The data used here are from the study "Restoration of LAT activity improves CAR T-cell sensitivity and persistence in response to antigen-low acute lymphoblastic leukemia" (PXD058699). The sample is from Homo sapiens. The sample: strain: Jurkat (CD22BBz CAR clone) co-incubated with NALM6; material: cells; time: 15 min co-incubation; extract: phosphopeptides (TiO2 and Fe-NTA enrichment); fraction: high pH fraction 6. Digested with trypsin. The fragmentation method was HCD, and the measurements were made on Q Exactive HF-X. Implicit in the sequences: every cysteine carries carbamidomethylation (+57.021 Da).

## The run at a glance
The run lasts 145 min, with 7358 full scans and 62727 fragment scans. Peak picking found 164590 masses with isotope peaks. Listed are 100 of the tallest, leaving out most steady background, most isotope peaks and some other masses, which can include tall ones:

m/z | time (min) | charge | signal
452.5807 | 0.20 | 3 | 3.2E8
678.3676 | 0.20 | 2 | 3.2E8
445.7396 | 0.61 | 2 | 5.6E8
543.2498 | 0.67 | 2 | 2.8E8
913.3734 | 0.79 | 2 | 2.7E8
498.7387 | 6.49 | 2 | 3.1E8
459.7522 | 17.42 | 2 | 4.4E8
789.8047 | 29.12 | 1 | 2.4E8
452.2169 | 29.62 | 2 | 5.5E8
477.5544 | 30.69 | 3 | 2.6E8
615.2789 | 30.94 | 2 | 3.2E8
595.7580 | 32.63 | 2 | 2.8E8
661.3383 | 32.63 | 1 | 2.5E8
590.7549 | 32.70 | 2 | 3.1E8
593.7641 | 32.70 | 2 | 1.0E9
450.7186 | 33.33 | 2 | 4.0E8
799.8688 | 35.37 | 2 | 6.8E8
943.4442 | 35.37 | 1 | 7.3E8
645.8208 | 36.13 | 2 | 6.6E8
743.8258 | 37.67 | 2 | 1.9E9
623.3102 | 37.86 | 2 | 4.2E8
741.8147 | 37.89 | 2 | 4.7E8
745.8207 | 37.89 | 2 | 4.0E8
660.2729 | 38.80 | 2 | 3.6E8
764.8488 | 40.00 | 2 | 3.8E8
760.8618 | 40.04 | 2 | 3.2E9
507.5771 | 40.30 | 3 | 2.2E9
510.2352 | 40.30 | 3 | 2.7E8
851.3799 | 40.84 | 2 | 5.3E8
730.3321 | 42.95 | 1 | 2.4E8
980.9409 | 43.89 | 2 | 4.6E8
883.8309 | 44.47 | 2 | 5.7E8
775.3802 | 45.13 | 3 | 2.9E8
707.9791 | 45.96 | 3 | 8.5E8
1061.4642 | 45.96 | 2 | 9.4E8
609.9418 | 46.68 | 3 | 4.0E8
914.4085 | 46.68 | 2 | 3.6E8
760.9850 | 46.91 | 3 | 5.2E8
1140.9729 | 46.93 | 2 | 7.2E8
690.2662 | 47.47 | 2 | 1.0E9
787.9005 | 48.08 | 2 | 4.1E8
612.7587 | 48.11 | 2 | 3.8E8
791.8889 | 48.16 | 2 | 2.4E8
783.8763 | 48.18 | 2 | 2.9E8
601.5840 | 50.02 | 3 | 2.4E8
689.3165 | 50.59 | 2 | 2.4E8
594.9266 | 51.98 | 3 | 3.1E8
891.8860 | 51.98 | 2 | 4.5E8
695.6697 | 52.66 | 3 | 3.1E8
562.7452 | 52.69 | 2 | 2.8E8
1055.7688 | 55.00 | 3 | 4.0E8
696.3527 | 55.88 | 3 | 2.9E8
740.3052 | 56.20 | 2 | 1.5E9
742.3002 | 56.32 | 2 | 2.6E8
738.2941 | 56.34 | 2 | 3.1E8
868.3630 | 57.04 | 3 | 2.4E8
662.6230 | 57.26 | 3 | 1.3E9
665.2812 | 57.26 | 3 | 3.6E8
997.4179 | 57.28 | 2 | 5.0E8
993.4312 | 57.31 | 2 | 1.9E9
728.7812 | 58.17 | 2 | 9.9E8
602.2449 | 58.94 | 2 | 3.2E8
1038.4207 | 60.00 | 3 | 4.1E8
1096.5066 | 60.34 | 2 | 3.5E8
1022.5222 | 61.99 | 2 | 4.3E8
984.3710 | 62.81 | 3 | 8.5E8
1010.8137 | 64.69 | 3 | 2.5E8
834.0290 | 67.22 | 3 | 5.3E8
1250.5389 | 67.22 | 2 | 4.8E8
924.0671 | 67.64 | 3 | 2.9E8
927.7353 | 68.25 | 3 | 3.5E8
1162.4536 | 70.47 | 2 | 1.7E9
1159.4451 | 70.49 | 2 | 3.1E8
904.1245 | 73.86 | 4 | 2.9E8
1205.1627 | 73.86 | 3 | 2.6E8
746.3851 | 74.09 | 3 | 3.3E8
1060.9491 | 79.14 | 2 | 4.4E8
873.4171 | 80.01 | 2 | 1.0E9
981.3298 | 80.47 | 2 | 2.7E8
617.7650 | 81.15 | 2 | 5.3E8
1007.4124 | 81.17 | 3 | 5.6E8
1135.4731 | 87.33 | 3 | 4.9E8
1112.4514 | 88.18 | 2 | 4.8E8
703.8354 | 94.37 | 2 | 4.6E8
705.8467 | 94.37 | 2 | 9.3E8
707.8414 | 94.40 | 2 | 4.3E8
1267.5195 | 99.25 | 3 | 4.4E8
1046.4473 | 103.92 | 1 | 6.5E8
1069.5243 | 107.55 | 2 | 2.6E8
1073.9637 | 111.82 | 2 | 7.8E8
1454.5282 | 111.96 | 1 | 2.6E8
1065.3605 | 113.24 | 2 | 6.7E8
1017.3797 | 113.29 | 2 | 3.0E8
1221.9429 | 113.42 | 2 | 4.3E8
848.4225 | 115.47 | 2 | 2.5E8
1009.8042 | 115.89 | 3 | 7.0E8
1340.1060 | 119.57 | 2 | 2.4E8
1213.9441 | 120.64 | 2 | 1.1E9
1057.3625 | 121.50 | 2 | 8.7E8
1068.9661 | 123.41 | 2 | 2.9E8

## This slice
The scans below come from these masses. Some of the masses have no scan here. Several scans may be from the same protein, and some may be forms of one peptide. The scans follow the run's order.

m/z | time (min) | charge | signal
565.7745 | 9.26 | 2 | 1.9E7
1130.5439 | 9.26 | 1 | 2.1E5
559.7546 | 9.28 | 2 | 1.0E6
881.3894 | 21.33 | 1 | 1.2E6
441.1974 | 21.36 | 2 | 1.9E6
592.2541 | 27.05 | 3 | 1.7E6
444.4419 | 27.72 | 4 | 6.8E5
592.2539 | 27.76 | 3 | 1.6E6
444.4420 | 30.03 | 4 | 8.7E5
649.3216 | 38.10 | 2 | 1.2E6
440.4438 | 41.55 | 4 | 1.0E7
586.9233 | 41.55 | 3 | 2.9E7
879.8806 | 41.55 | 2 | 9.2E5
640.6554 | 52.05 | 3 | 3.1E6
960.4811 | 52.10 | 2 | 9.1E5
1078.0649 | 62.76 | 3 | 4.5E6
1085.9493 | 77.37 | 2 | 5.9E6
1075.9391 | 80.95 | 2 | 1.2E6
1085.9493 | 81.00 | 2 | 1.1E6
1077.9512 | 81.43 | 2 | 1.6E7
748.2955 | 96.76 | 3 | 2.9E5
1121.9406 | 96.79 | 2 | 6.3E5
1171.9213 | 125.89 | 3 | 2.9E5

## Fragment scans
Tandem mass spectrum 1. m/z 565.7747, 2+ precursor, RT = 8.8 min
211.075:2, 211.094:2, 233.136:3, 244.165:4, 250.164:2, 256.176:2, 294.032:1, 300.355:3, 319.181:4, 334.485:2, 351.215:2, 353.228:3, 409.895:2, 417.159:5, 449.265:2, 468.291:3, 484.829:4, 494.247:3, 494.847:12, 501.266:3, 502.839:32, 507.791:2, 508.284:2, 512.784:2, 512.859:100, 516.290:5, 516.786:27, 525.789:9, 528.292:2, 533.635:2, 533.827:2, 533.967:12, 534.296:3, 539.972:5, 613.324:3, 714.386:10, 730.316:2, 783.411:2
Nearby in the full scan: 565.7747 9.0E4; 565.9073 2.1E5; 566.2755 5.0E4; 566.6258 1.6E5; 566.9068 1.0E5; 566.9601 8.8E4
Interpretation: SR(+6.02)S(+79.97)PFSTTR(+6.02) [very low]
Fragment matches: y6 (714.386), b2 (250.164), b3 (417.159), y7-H3PO4 (783.411), b2-NH3 (233.136), b3-H3PO4 (319.181), b6-H2O (730.316), precursor-H3PO4^2 (516.786)

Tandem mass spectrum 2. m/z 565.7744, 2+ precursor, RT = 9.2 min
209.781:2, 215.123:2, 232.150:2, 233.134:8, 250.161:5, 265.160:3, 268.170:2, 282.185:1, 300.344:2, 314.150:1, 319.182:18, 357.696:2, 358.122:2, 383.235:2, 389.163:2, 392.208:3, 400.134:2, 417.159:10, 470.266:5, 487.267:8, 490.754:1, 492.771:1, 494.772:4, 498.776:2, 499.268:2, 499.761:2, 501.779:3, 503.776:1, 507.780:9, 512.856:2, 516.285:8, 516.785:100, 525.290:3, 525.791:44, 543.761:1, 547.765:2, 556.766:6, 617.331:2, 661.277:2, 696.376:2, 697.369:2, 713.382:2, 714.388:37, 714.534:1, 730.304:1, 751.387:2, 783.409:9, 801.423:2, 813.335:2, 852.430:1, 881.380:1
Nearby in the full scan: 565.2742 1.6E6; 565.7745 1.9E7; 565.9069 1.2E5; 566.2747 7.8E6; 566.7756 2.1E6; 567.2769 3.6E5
Interpretation: SR(+6.02)S(+79.97)PFSTTR(+6.02) [very high]
Fragment matches: y2 (282.185), y3 (383.235), y4 (470.266), y5 (617.331), y6 (714.388), y6^2 (357.696), y7 (881.380), b2 (250.161), b3 (417.159), b5 (661.277), y2-NH3 (265.160), y6-H2O (696.376), y6-NH3 (697.369), y7-H3PO4 (783.409), y7-H3PO4^2 (392.208), b2-H2O (232.150), b2-NH3 (233.134), b3-H3PO4 (319.182), b3-NH3 (400.134), b6-H2O (730.304), b7-H3PO4 (751.387), b8-H3PO4 (852.430), a3 (389.163), precursor-H3PO4^2 (516.785), precursor-H2O^2 (556.766)

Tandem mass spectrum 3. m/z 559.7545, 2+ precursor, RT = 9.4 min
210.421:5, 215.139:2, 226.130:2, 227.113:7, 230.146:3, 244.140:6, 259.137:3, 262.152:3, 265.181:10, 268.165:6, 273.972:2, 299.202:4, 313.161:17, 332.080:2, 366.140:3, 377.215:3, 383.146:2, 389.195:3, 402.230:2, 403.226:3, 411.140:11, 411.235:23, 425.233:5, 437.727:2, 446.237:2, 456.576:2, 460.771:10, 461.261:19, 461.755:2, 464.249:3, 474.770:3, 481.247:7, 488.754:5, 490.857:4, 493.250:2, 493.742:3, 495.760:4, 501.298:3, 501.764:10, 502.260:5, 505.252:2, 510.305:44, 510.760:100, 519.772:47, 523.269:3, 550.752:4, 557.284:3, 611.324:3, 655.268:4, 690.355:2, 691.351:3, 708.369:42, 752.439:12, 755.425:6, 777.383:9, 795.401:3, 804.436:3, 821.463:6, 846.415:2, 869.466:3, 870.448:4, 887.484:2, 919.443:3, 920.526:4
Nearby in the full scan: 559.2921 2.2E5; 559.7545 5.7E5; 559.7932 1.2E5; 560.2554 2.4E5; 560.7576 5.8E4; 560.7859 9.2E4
Interpretation: SRS(+79.97)PFSTTR [very high]
Fragment matches: y3 (377.215), y4 (464.249), y5 (611.324), y6 (708.369), b2 (244.140), b3 (411.140), b5 (655.268), y2-NH3 (259.137), y4-H2O (446.237), y6-H2O (690.355), y6-NH3 (691.351), y7-H3PO4 (777.383), y7-H3PO4^2 (389.195), b2-H2O (226.130), b2-NH3 (227.113), b3-H3PO4 (313.161), b5-H3PO4 (557.284), b8-H3PO4 (846.415), a3 (383.146), precursor-H3PO4^2 (510.760), precursor-H2O^2 (550.752)

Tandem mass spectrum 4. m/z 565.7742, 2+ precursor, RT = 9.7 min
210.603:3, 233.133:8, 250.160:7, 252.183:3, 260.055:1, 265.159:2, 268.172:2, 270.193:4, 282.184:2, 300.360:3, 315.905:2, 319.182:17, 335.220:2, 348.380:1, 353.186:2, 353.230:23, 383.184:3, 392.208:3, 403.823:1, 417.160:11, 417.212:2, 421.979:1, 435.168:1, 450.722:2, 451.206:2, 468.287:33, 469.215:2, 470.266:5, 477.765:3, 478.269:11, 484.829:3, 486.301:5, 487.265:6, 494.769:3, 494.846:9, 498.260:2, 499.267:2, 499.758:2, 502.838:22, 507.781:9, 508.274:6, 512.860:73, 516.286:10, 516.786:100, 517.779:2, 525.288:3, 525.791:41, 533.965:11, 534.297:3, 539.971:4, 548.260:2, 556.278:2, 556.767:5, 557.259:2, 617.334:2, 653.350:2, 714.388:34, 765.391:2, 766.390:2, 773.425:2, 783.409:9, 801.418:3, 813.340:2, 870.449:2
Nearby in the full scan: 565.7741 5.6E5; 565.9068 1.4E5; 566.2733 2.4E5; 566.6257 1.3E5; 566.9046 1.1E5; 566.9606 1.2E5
Same precursor as scan 2 and at about the same time. Recurring here: scan 2's b2, b3, y2, y4, y5 and y6.
Interpretation: SR(+6.02)S(+79.97)PFSTTR(+6.02) [very high]
Fragment matches: y2 (282.184), y4 (470.266), y5 (617.334), y6 (714.388), b2 (250.160), b3 (417.160), y2-NH3 (265.159), y7-H3PO4 (783.409), y7-H3PO4^2 (392.208), b2-NH3 (233.133), b3-H3PO4 (319.182), precursor-H3PO4^2 (516.786), precursor-H2O^2 (556.767), precursor-NH3^2 (557.259)

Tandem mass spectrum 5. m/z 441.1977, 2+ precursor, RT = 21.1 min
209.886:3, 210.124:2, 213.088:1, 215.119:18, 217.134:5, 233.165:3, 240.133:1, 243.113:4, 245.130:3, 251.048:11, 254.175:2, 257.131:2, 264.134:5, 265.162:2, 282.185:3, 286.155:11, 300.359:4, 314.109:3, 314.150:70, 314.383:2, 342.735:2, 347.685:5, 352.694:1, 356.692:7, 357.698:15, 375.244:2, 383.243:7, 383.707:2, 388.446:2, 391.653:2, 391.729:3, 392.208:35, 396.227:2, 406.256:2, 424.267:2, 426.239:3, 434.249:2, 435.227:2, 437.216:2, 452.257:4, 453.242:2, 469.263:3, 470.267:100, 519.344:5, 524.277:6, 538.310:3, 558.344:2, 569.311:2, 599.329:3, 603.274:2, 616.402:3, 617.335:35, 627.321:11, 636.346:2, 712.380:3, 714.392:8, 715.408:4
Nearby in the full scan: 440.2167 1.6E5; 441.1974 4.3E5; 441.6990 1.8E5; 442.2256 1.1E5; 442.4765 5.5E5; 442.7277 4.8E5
Compared with scan 4, this peptide measures about 249.15 Da lighter. Shared peaks include that scan's y2, y4, y5 and y6.
Interpretation: S(+79.97)PFSTTR(+6.02) [very high]
Fragment matches: y2 (282.185), y4 (470.267), y5 (617.335), y6 (714.392), y6^2 (357.698), y2-NH3 (265.162), y4-H2O (452.257), y4-NH3 (453.242), y5-H2O (599.329), b3-H3PO4 (314.150), b6-H3PO4 (603.274), precursor-H3PO4^2 (392.208), int. PF-CO (217.134), int. PF (245.130)

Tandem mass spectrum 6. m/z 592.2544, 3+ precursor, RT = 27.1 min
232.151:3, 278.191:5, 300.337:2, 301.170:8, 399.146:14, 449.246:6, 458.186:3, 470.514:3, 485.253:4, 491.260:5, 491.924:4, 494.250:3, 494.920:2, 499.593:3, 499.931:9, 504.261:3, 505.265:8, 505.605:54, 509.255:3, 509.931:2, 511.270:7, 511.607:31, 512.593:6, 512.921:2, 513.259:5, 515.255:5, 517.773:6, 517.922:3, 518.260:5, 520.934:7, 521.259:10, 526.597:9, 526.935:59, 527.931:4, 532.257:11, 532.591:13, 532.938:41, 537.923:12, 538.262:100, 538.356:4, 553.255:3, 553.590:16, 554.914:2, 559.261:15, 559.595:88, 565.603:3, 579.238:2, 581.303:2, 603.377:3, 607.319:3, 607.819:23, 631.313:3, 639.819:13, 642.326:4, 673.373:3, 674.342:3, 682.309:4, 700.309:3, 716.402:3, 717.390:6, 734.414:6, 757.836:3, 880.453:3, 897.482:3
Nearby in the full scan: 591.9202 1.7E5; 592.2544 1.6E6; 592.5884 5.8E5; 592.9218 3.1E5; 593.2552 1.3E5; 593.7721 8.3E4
Interpretation: S(+79.97)R(+6.02)S(+79.97)PM(+15.99)HYMYR(+6.02)PR(+6.02) [high]
Fragment matches: y2 (278.191), y4 (603.377), y5 (734.414), y6 (897.482), y6^2 (449.246), y7^2 (517.773), y9^2 (639.819), y5-NH3 (717.390), y6-NH3 (880.453), y7-NH3^2 (509.255), y9-CH4SO^2 (607.819), b2-H3PO4 (232.151), b3-H3PO4 (399.146), precursor-H3PO4^3 (559.595)

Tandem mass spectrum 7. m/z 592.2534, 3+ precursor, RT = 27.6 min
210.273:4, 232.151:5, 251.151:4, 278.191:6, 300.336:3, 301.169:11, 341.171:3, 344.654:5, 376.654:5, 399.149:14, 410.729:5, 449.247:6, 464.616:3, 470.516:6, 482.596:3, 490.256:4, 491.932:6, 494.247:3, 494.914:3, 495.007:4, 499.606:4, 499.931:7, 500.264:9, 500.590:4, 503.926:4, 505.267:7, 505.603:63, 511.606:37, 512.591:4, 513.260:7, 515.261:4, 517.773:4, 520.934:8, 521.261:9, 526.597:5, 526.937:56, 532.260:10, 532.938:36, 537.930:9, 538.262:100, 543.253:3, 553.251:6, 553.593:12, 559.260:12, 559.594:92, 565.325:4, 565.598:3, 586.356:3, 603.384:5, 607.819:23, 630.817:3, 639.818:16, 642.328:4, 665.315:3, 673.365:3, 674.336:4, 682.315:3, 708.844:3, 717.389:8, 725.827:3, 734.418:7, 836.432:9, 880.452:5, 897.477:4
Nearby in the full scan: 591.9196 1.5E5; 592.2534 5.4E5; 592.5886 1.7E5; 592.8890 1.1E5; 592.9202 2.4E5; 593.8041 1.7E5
The same precursor as scan 6. The peaks in common include scan 6's y2, y4, y5, y6, y6^2, y7^2 and y9^2.
Interpretation: S(+79.97)R(+6.02)S(+79.97)PM(+15.99)HYMYR(+6.02)PR(+6.02) [high]
Fragment matches: y2 (278.191), y4 (603.384), y5 (734.418), y6 (897.477), y6^2 (449.247), y7^2 (517.773), y9^2 (639.818), y4-NH3 (586.356), y5-NH3 (717.389), y6-NH3 (880.452), y9-CH4SO^2 (607.819), y10-H3PO4^2 (674.336), b2-H3PO4 (232.151), b3-H3PO4 (399.149), precursor-H3PO4^3 (559.594)

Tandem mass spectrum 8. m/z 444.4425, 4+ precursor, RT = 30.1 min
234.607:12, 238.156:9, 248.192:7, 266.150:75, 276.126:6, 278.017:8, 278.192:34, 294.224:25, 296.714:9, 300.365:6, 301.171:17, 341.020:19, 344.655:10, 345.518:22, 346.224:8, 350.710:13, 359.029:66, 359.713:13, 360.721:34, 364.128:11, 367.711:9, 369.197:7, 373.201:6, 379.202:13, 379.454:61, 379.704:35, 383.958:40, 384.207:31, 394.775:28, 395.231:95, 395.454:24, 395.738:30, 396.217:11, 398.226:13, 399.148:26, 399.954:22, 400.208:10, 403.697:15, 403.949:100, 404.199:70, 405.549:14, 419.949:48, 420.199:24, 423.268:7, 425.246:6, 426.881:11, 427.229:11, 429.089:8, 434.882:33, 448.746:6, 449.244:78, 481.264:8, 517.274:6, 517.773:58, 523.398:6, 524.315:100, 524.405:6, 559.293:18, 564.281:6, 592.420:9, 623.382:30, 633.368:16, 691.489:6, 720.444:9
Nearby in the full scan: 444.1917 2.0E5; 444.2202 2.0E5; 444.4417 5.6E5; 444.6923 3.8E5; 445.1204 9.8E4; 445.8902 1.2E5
The same neutral mass as scan 6, at another charge, but 3 min later. Shared peaks include that scan's y2, y6^2 and y7^2.
Interpretation: S(+79.97)R(+6.02)S(+79.97)PM(+15.99)HYMYR(+6.02)PR(+6.02) [low]
Fragment matches: y2 (278.192), y5^2 (367.711), y6^2 (449.244), y7^2 (517.773), y7^3 (345.518), y9^3 (426.881), b3-H3PO4 (399.148), precursor-H3PO4^4 (419.949), precursor-H3PO4^4 iso1 (420.199)

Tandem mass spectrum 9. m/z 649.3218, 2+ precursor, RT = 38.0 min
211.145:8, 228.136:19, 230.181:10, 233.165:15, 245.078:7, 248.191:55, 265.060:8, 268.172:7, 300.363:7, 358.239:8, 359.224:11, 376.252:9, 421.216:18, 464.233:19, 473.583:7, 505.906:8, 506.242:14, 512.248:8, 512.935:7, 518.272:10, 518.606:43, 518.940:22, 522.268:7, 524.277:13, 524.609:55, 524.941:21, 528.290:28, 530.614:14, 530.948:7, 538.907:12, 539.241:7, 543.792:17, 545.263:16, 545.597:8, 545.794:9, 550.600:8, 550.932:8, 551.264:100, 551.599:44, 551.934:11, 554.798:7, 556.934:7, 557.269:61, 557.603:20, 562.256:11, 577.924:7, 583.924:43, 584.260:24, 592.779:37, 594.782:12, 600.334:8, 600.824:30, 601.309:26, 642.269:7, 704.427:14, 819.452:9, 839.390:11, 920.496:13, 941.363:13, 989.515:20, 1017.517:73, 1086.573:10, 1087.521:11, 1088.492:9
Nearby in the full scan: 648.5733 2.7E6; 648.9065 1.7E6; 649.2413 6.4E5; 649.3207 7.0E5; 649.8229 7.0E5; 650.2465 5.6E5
Interpretation: IPS(+79.97)TDTQVQPK(+4.03) [high]
Fragment matches: y2 (248.191), y3 (376.252), y6 (704.427), y7 (819.452), y8 (920.496), y10^2 (592.779), b2 (211.145), y2-H2O (230.181), y3-H2O (358.239), y3-NH3 (359.224), y9-H3PO4 (989.515), y10-H3PO4 (1086.573), y10-H3PO4^2 (543.792), y10-NH3^2 (584.260), precursor-H3PO4^2 (600.334)

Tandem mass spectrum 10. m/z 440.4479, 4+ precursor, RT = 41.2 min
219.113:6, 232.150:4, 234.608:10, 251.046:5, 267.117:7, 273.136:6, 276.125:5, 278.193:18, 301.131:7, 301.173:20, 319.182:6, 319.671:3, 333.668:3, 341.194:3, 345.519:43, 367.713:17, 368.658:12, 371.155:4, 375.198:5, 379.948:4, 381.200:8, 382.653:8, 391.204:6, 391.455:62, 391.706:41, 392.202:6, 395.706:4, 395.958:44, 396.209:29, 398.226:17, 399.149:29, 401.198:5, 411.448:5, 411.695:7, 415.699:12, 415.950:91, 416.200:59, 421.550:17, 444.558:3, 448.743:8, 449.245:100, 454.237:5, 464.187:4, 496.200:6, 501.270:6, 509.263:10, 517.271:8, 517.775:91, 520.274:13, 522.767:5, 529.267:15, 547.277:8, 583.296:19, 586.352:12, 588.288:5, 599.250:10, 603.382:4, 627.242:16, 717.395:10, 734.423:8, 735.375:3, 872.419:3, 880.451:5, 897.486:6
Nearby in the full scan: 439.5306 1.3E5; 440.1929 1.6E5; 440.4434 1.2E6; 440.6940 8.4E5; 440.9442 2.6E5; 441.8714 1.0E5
Relative to scan 7, this peptide measures about 15.98 Da lighter. Shared peaks include scan 7's y2, y4, y5, y6, y6^2 and y7^2.
Interpretation: S(+79.97)R(+6.02)S(+79.97)PMHYMYR(+6.02)PR(+6.02) [high]
Fragment matches: y2 (278.193), y4 (603.382), y5 (734.423), y5^2 (367.713), y6 (897.486), y6^2 (449.245), y7^2 (517.775), y7^3 (345.519), y8^2 (583.296), y9^3 (421.550), y4-NH3 (586.352), y5-NH3 (717.395), y6-NH3 (880.451), y7-NH3^2 (509.263), b2-H3PO4 (232.150), b3-H3PO4 (399.149), b4-H3PO4 (496.200), b5-H3PO4 (627.242), b6-H3PO4^2 (382.653), b7-H3PO4^2 (464.187), precursor-H3PO4^4 (415.950), int. HY-CO (273.136), int. HY (301.131), precursor-H3PO4^4 iso1 (416.200)

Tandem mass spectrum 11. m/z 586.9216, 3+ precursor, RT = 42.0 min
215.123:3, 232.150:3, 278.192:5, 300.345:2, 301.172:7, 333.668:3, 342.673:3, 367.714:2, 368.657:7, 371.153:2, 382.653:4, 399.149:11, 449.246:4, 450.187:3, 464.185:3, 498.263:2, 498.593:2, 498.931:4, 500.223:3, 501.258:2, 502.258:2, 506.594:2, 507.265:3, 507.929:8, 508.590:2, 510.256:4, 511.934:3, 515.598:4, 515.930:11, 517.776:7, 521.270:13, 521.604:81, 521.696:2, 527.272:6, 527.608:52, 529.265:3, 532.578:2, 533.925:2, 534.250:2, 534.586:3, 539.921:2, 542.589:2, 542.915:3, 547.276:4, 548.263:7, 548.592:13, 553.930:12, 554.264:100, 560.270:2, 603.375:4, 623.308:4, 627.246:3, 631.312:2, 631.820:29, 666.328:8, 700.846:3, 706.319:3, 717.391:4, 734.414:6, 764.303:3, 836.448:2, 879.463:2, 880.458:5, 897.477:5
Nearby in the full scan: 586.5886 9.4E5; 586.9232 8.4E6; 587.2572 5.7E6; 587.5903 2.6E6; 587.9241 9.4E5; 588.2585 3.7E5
Same neutral mass as scan 10, at another charge. Recurring here: scan 10's y2, y4, y5, y5^2, y6, y6^2 and y7^2.
Interpretation: S(+79.97)R(+6.02)S(+79.97)PMHYMYR(+6.02)PR(+6.02) [very high]
Fragment matches: y2 (278.192), y4 (603.375), y5 (734.414), y5^2 (367.714), y6 (897.477), y6^2 (449.246), y7^2 (517.776), y9^2 (631.820), y5-NH3 (717.391), y6-NH3 (880.458), y9-NH3^2 (623.308), y10-H3PO4^2 (666.328), y10-H2O^2 (706.319), b2-H3PO4 (232.150), b3-H3PO4 (399.149), b5-H3PO4 (627.246), b6-H3PO4 (764.303), b6-H3PO4^2 (382.653), b7-H3PO4^2 (464.185), precursor-H3PO4^3 (554.264)

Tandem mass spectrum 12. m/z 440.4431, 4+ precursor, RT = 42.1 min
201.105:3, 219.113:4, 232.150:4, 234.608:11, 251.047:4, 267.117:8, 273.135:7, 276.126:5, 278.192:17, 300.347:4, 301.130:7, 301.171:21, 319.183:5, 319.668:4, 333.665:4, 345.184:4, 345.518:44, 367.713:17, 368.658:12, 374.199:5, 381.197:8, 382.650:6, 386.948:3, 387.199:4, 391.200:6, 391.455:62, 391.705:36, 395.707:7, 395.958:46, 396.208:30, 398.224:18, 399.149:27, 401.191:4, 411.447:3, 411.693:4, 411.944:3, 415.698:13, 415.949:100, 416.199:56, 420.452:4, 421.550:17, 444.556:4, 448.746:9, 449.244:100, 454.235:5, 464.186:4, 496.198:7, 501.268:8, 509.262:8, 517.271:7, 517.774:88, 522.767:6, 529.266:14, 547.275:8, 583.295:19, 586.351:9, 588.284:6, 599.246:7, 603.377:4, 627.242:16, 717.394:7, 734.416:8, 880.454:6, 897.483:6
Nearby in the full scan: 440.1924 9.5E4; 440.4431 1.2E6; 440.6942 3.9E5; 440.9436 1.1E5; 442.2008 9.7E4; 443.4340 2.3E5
The same neutral mass as scan 11, at another charge and at about the same time. Shared peaks include that scan's y2, y4, y5, y5^2, y6, y6^2 and y7^2.
Interpretation: S(+79.97)R(+6.02)S(+79.97)PMHYMYR(+6.02)PR(+6.02) [very high]
Fragment matches: y2 (278.192), y4 (603.377), y5 (734.416), y5^2 (367.713), y6 (897.483), y6^2 (449.244), y7^2 (517.774), y7^3 (345.518), y8^2 (583.295), y9^3 (421.550), y4-NH3 (586.351), y5-NH3 (717.394), y6-NH3 (880.454), y7-NH3^2 (509.262), b2-H3PO4 (232.150), b3-H3PO4 (399.149), b4-H3PO4 (496.198), b5-H3PO4 (627.242), b6-H3PO4^2 (382.650), b7-H3PO4^2 (464.186), precursor-H3PO4^4 (415.949), int. HY-CO (273.135), int. HY (301.130), precursor-H3PO4^4 iso1 (416.199)

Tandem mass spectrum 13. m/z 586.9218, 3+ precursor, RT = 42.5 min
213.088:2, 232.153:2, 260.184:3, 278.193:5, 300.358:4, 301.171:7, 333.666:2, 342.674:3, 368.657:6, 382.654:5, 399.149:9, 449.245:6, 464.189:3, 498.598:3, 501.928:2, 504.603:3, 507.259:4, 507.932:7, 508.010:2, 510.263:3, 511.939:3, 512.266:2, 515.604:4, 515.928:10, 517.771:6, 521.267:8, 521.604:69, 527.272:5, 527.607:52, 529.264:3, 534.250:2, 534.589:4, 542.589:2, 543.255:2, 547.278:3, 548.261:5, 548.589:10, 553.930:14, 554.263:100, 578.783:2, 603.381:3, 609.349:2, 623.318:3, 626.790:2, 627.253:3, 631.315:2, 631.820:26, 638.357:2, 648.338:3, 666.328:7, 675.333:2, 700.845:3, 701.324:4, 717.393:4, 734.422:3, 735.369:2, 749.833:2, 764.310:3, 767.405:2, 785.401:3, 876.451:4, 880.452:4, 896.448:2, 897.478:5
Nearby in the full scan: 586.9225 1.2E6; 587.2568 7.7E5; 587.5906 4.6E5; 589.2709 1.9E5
The same neutral mass as scan 12, at another charge and at about the same time. Shared peaks include scan 12's y2, y4, y5, y6, y6^2 and y7^2.
Interpretation: S(+79.97)R(+6.02)S(+79.97)PMHYMYR(+6.02)PR(+6.02) [very high]
Fragment matches: y2 (278.193), y4 (603.381), y5 (734.422), y6 (897.478), y6^2 (449.245), y7^2 (517.771), y9^2 (631.820), y2-H2O (260.184), y5-NH3 (717.393), y6-NH3 (880.452), y9-NH3^2 (623.318), y10-H3PO4^2 (666.328), b2-H3PO4 (232.153), b3-H3PO4 (399.149), b5-H3PO4 (627.253), b6-H3PO4 (764.310), b6-H3PO4^2 (382.654), b7-H3PO4^2 (464.189), precursor-H3PO4^3 (554.263)

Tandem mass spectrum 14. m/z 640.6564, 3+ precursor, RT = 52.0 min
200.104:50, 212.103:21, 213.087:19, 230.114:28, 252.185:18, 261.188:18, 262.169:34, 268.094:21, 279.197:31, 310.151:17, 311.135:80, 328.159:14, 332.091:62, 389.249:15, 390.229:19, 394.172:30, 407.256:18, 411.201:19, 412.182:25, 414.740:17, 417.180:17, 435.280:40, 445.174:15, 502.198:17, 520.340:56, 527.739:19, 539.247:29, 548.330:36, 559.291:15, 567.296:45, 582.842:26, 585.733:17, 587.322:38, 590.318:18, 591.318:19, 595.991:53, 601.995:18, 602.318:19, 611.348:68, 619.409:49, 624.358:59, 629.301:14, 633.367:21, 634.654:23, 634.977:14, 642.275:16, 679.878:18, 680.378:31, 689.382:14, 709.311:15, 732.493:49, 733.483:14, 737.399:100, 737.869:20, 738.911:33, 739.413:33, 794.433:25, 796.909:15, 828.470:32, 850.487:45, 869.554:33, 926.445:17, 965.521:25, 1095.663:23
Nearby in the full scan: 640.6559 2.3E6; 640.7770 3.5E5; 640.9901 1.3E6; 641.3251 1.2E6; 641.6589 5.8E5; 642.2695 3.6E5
Interpretation: QAQTQTS(+79.97)PEHLVLQQK(+4.03) [high]
Fragment matches: y2 (279.197), y3 (407.256), y4 (520.340), y5 (619.409), y6 (732.493), y7 (869.554), y7^2 (435.280), y9^2 (548.330), y13^2 (796.909), b2 (200.104), b3 (328.159), y2-H2O (261.188), y2-NH3 (262.169), y3-H2O (389.249), y3-NH3 (390.229), y10-H3PO4^2 (582.842), y11-H3PO4^2 (633.367), y12-NH3^2 (737.869), b3-H2O (310.151), b3-NH3 (311.135), b4-H2O (411.201), b4-NH3 (412.182), b10-H2O^2 (585.733), b11-H2O^2 (642.275), precursor-H2O^3 (634.654), precursor-NH3^3 (634.977), int. QT-H2O (212.103), int. QT (230.114)

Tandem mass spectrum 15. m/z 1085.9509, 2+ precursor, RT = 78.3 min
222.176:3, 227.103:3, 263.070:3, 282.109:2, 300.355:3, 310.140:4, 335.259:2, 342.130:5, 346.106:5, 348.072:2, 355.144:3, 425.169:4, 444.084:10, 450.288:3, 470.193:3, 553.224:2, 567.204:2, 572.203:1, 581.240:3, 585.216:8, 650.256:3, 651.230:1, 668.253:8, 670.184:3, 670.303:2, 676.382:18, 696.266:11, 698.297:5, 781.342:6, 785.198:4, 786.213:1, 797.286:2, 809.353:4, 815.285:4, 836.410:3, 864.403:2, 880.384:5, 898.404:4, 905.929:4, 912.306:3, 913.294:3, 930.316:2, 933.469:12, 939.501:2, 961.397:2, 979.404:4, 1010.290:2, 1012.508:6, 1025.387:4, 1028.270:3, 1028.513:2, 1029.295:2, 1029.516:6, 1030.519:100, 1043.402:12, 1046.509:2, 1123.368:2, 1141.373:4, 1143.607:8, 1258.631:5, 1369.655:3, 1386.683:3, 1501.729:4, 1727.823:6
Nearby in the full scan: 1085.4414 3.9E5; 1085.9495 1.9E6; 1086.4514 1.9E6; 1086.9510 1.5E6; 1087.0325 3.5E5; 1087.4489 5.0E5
Interpretation: M(+15.99)DT(+79.97)PEDQDLPPCPEDIAK(+4.03) [very high]
Fragment matches: y2 (222.176), y3 (335.259), y4 (450.288), y6 (676.382), y7 (836.410), y8 (933.469), y9 (1030.519), y10 (1143.607), y11 (1258.631), y12 (1386.683), y13 (1501.729), y15 (1727.823), y15^2 (864.403), b2 (263.070), b3 (444.084), b5 (670.184), b6 (785.198), b9 (1141.373), y9-H2O (1012.508), y12-NH3 (1369.655), y16-H3PO4^2 (905.929), b3-H3PO4 (346.106), b5-H3PO4 (572.203), b7-H3PO4 (815.285), b8-H3PO4 (930.316), b8-H2O (1010.290), b9-H3PO4 (1043.402), b9-H2O (1123.368), int. PE (227.103), int. PED (342.130), int. PPC (355.144), int. PEDQ (470.193), int. PPCPE (581.240), int. PEDQD (585.216), int. PPCPED (696.266), int. PEDQDL (698.297)

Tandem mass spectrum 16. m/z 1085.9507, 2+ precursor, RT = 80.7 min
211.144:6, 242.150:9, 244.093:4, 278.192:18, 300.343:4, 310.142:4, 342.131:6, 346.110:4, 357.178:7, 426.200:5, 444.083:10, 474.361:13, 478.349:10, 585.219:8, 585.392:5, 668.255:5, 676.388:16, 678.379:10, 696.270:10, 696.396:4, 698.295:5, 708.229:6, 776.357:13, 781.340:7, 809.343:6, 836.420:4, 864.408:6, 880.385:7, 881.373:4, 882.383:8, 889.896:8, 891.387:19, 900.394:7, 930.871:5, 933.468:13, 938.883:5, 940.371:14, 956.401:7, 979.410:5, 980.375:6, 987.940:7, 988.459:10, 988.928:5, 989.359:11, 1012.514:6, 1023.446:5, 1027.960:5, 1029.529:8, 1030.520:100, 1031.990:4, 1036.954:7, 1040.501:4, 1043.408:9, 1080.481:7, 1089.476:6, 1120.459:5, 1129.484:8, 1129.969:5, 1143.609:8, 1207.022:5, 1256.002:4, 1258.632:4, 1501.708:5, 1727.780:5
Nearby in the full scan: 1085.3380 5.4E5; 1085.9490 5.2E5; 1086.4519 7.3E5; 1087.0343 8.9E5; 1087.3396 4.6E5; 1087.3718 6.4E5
The same precursor as scan 15, but 2 min later. The peaks in common include that scan's y6, y7, y8, y9, y10, y11, y13 and y15^2.
Interpretation: M(+15.99)DT(+79.97)PEDQDLPPCPEDIAK(+4.03) [high]
Fragment matches: y6 (676.388), y7 (836.420), y8 (933.468), y9 (1030.520), y10 (1143.609), y11 (1258.632), y13 (1501.708), y15 (1727.780), y15^2 (864.408), b3 (444.083), y9-H2O (1012.514), b3-H3PO4 (346.110), b9-H3PO4 (1043.408), precursor-H3PO4^2 (1036.954), int. PED (342.131), int. QDL (357.178), int. PEDQD (585.219), int. PPCPED (696.270)

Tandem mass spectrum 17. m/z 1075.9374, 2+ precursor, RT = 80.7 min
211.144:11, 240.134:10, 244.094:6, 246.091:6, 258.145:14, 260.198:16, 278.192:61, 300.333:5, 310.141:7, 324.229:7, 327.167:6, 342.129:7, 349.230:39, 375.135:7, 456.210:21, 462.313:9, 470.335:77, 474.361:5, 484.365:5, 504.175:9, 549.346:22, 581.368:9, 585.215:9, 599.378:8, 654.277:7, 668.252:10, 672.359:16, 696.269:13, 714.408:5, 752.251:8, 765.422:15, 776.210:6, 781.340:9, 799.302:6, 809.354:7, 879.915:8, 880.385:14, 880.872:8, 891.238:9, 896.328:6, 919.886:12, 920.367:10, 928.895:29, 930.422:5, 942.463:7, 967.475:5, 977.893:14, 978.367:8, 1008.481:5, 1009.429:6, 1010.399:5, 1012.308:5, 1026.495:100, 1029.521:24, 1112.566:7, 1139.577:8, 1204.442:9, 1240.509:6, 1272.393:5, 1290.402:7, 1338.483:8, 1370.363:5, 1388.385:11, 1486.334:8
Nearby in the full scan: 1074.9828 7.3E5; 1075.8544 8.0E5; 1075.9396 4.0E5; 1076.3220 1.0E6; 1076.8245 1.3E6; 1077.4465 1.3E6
Interpretation: MDT(+79.97)PEDQDLPPCPEDIAK [high]
Fragment matches: y6 (672.359), y9 (1026.495), y10 (1139.577), b8 (1012.308), y9-H2O (1008.481), b7-H3PO4 (799.302), b10-H2O (1204.442)

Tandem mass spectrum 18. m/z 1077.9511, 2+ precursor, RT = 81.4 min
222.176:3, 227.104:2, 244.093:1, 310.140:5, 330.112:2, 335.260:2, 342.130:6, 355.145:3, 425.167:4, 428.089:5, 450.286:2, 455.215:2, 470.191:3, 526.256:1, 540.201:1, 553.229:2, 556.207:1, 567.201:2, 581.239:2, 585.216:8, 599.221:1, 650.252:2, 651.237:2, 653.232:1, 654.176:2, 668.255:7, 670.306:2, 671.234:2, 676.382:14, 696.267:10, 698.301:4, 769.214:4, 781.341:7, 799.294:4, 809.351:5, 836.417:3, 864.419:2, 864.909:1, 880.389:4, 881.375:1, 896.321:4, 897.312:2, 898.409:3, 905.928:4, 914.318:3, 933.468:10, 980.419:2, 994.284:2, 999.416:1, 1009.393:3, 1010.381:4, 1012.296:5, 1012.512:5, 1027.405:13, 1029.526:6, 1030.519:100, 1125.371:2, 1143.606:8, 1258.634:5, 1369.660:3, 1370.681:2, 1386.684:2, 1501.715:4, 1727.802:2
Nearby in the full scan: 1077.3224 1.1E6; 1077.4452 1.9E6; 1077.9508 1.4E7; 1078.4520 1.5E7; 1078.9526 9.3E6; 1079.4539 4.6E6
Compared with scan 17, this peptide measures about 4.03 Da heavier. Shared peaks include that scan's b8. Moved by the same mass: that scan's y6 to 676.382, y9 to 1030.519, y10 to 1143.606.
Interpretation: MDT(+79.97)PEDQDLPPCPEDIAK(+4.03) [very high]
Fragment matches: y2 (222.176), y3 (335.260), y4 (450.286), y6 (676.382), y7 (836.417), y8 (933.468), y9 (1030.519), y10 (1143.606), y11 (1258.634), y12 (1386.684), y13 (1501.715), y15 (1727.802), y15^2 (864.419), b3 (428.089), b5 (654.176), b6 (769.214), b8 (1012.296), b9 (1125.371), y9-H2O (1012.512), y12-NH3 (1369.660), y16-H3PO4^2 (905.928), b3-H3PO4 (330.112), b5-H3PO4 (556.207), b6-H3PO4 (671.234), b7-H3PO4 (799.294), b8-H3PO4 (914.318), b8-H2O (994.284), b9-H3PO4 (1027.405), int. PE (227.104), int. DQ (244.093), int. PED (342.130), int. PPC (355.145), int. PEDI (455.215), int. PEDQ (470.191), int. PPCPE (581.239), int. PEDQD (585.216), int. PPCPED (696.267), int. PEDQDL (698.301)

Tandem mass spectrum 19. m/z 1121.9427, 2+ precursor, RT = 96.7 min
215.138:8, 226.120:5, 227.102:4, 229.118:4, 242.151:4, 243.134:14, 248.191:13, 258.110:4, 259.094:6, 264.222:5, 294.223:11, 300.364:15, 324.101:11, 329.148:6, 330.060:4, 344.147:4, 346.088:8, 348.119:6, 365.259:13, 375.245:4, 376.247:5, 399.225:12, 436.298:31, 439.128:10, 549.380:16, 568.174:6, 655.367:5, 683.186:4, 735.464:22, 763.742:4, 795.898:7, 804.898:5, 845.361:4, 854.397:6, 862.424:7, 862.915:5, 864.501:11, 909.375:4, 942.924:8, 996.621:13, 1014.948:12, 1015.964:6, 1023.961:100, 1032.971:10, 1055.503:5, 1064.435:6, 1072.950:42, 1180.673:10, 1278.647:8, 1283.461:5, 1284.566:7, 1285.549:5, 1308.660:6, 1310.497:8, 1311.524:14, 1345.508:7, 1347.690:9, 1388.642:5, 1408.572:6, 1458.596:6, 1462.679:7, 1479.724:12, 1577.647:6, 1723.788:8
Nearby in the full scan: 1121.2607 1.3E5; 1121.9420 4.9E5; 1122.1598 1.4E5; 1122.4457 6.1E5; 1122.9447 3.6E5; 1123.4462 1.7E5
Interpretation: YCDEDS(+79.97)DS(+79.97)DK(+4.03)EWIAALR(+6.02) [very high]
Fragment matches: y2 (294.223), y3 (365.259), y4 (436.298), y5 (549.380), y6 (735.464), y7 (864.501), y8 (996.621), y10 (1278.647), b2 (324.101), b3 (439.128), b4 (568.174), y10-H3PO4 (1180.673), precursor-H3PO4^2 (1072.950)

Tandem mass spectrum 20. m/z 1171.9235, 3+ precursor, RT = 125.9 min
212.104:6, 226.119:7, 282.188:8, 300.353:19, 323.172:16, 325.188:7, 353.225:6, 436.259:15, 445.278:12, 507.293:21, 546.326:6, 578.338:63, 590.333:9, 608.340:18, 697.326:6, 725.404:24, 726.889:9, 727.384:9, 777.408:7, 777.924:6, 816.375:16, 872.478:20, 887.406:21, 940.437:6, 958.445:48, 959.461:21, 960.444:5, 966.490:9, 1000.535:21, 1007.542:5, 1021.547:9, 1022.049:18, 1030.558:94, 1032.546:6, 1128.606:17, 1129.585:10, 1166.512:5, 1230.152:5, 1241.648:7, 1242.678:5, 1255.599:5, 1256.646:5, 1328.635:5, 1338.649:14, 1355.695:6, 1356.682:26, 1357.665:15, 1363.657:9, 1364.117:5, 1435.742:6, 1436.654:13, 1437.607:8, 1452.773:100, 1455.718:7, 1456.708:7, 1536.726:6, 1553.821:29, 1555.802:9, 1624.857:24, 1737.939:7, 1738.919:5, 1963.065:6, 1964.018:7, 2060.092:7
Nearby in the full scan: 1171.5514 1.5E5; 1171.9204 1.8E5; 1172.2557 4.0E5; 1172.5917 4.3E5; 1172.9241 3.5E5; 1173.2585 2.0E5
Interpretation: GYGMAS(+79.97)PGLAAPSLTPPQLATPNLQQFFPQATR(+6.02) [very high]
Fragment matches: y2 (282.188), y3 (353.225), y5 (578.338), y6 (725.404), y7 (872.478), y8 (1000.535), y9 (1128.606), y12 (1452.773), y12^2 (726.889), y13 (1553.821), y13^2 (777.408), y14 (1624.857), y15 (1737.939), y17 (1963.065), y18 (2060.092), y18^2 (1030.558), y12-NH3 (1435.742), y18-H2O^2 (1021.547), y18-NH3^2 (1022.049), b9-H3PO4 (816.375), b10-H3PO4 (887.406), b11-H3PO4 (958.445), b15-H3PO4 (1356.682), b21-H3PO4 (1964.018), int. PN (212.104), int. PQ (226.119), int. PPQ (323.172), int. PNL (325.188), int. PPQL (436.259), int. PPQLA (507.293), int. PPQLAT (608.340), y12^2 iso1 (727.384)

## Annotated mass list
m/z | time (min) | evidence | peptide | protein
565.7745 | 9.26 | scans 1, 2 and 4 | SR(+6.02)S(+79.97)PFSTTR(+6.02) | PJA1
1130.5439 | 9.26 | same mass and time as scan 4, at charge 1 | SR(+6.02)S(+79.97)PFSTTR(+6.02) | PJA1
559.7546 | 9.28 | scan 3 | SRS(+79.97)PFSTTR | PJA1
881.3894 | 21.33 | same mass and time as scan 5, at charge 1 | S(+79.97)PFSTTR(+6.02) | PJA1
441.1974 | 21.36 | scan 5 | S(+79.97)PFSTTR(+6.02) | PJA1
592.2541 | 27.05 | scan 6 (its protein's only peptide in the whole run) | S(+79.97)R(+6.02)S(+79.97)PM(+15.99)HYMYR(+6.02)PR(+6.02) | ZNF638 (rests on one peptide)
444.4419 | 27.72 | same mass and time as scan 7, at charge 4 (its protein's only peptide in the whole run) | S(+79.97)R(+6.02)S(+79.97)PM(+15.99)HYMYR(+6.02)PR(+6.02) | ZNF638 (rests on one peptide)
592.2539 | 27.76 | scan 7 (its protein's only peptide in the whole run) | S(+79.97)R(+6.02)S(+79.97)PM(+15.99)HYMYR(+6.02)PR(+6.02) | ZNF638 (rests on one peptide)
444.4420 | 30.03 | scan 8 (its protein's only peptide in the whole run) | S(+79.97)R(+6.02)S(+79.97)PM(+15.99)HYMYR(+6.02)PR(+6.02) (uncertain) | ZNF638, if the peptide is right (rests on one peptide)
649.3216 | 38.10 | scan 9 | IPS(+79.97)TDTQVQPK(+4.03) | CIZ1
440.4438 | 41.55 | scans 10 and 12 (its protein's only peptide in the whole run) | S(+79.97)R(+6.02)S(+79.97)PMHYMYR(+6.02)PR(+6.02) | ZNF638 (rests on one peptide)
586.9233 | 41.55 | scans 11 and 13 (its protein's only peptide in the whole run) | S(+79.97)R(+6.02)S(+79.97)PMHYMYR(+6.02)PR(+6.02) | ZNF638 (rests on one peptide)
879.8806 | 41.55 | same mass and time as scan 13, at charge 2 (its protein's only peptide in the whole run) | S(+79.97)R(+6.02)S(+79.97)PMHYMYR(+6.02)PR(+6.02) | ZNF638 (rests on one peptide)
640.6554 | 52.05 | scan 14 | QAQTQTS(+79.97)PEHLVLQQK(+4.03) | CIZ1
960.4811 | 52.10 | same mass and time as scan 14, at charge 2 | QAQTQTS(+79.97)PEHLVLQQK(+4.03) | CIZ1
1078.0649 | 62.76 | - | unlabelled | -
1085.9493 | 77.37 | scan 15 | M(+15.99)DT(+79.97)PEDQDLPPCPEDIAK(+4.03) | CIZ1
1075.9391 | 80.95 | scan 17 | MDT(+79.97)PEDQDLPPCPEDIAK | CIZ1
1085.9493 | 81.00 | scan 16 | M(+15.99)DT(+79.97)PEDQDLPPCPEDIAK(+4.03) | CIZ1
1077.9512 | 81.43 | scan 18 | MDT(+79.97)PEDQDLPPCPEDIAK(+4.03) | CIZ1
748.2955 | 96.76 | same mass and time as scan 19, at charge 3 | YCDEDS(+79.97)DS(+79.97)DK(+4.03)EWIAALR(+6.02) | PJA1
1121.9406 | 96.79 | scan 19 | YCDEDS(+79.97)DS(+79.97)DK(+4.03)EWIAALR(+6.02) | PJA1
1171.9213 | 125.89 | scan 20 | GYGMAS(+79.97)PGLAAPSLTPPQLATPNLQQFFPQATR(+6.02) | CIZ1

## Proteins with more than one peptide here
- Scans 2, 3, 4, 5 and 19: 3 peptides of E3 ubiquitin-protein ligase Praja-1 (PJA1, Q8NG27). These scans cover residues 68-76 and 360-376 of its 643 residues. Scan 1 may belong here too.
- Scans 9, 14, 15, 16, 17, 18 and 20: 4 peptides of Cip1-interacting zinc finger protein (CIZ1, Q9ULV3). These scans cover residues 124-156, 223-240, 330-340 and 344-359 of its 898 residues.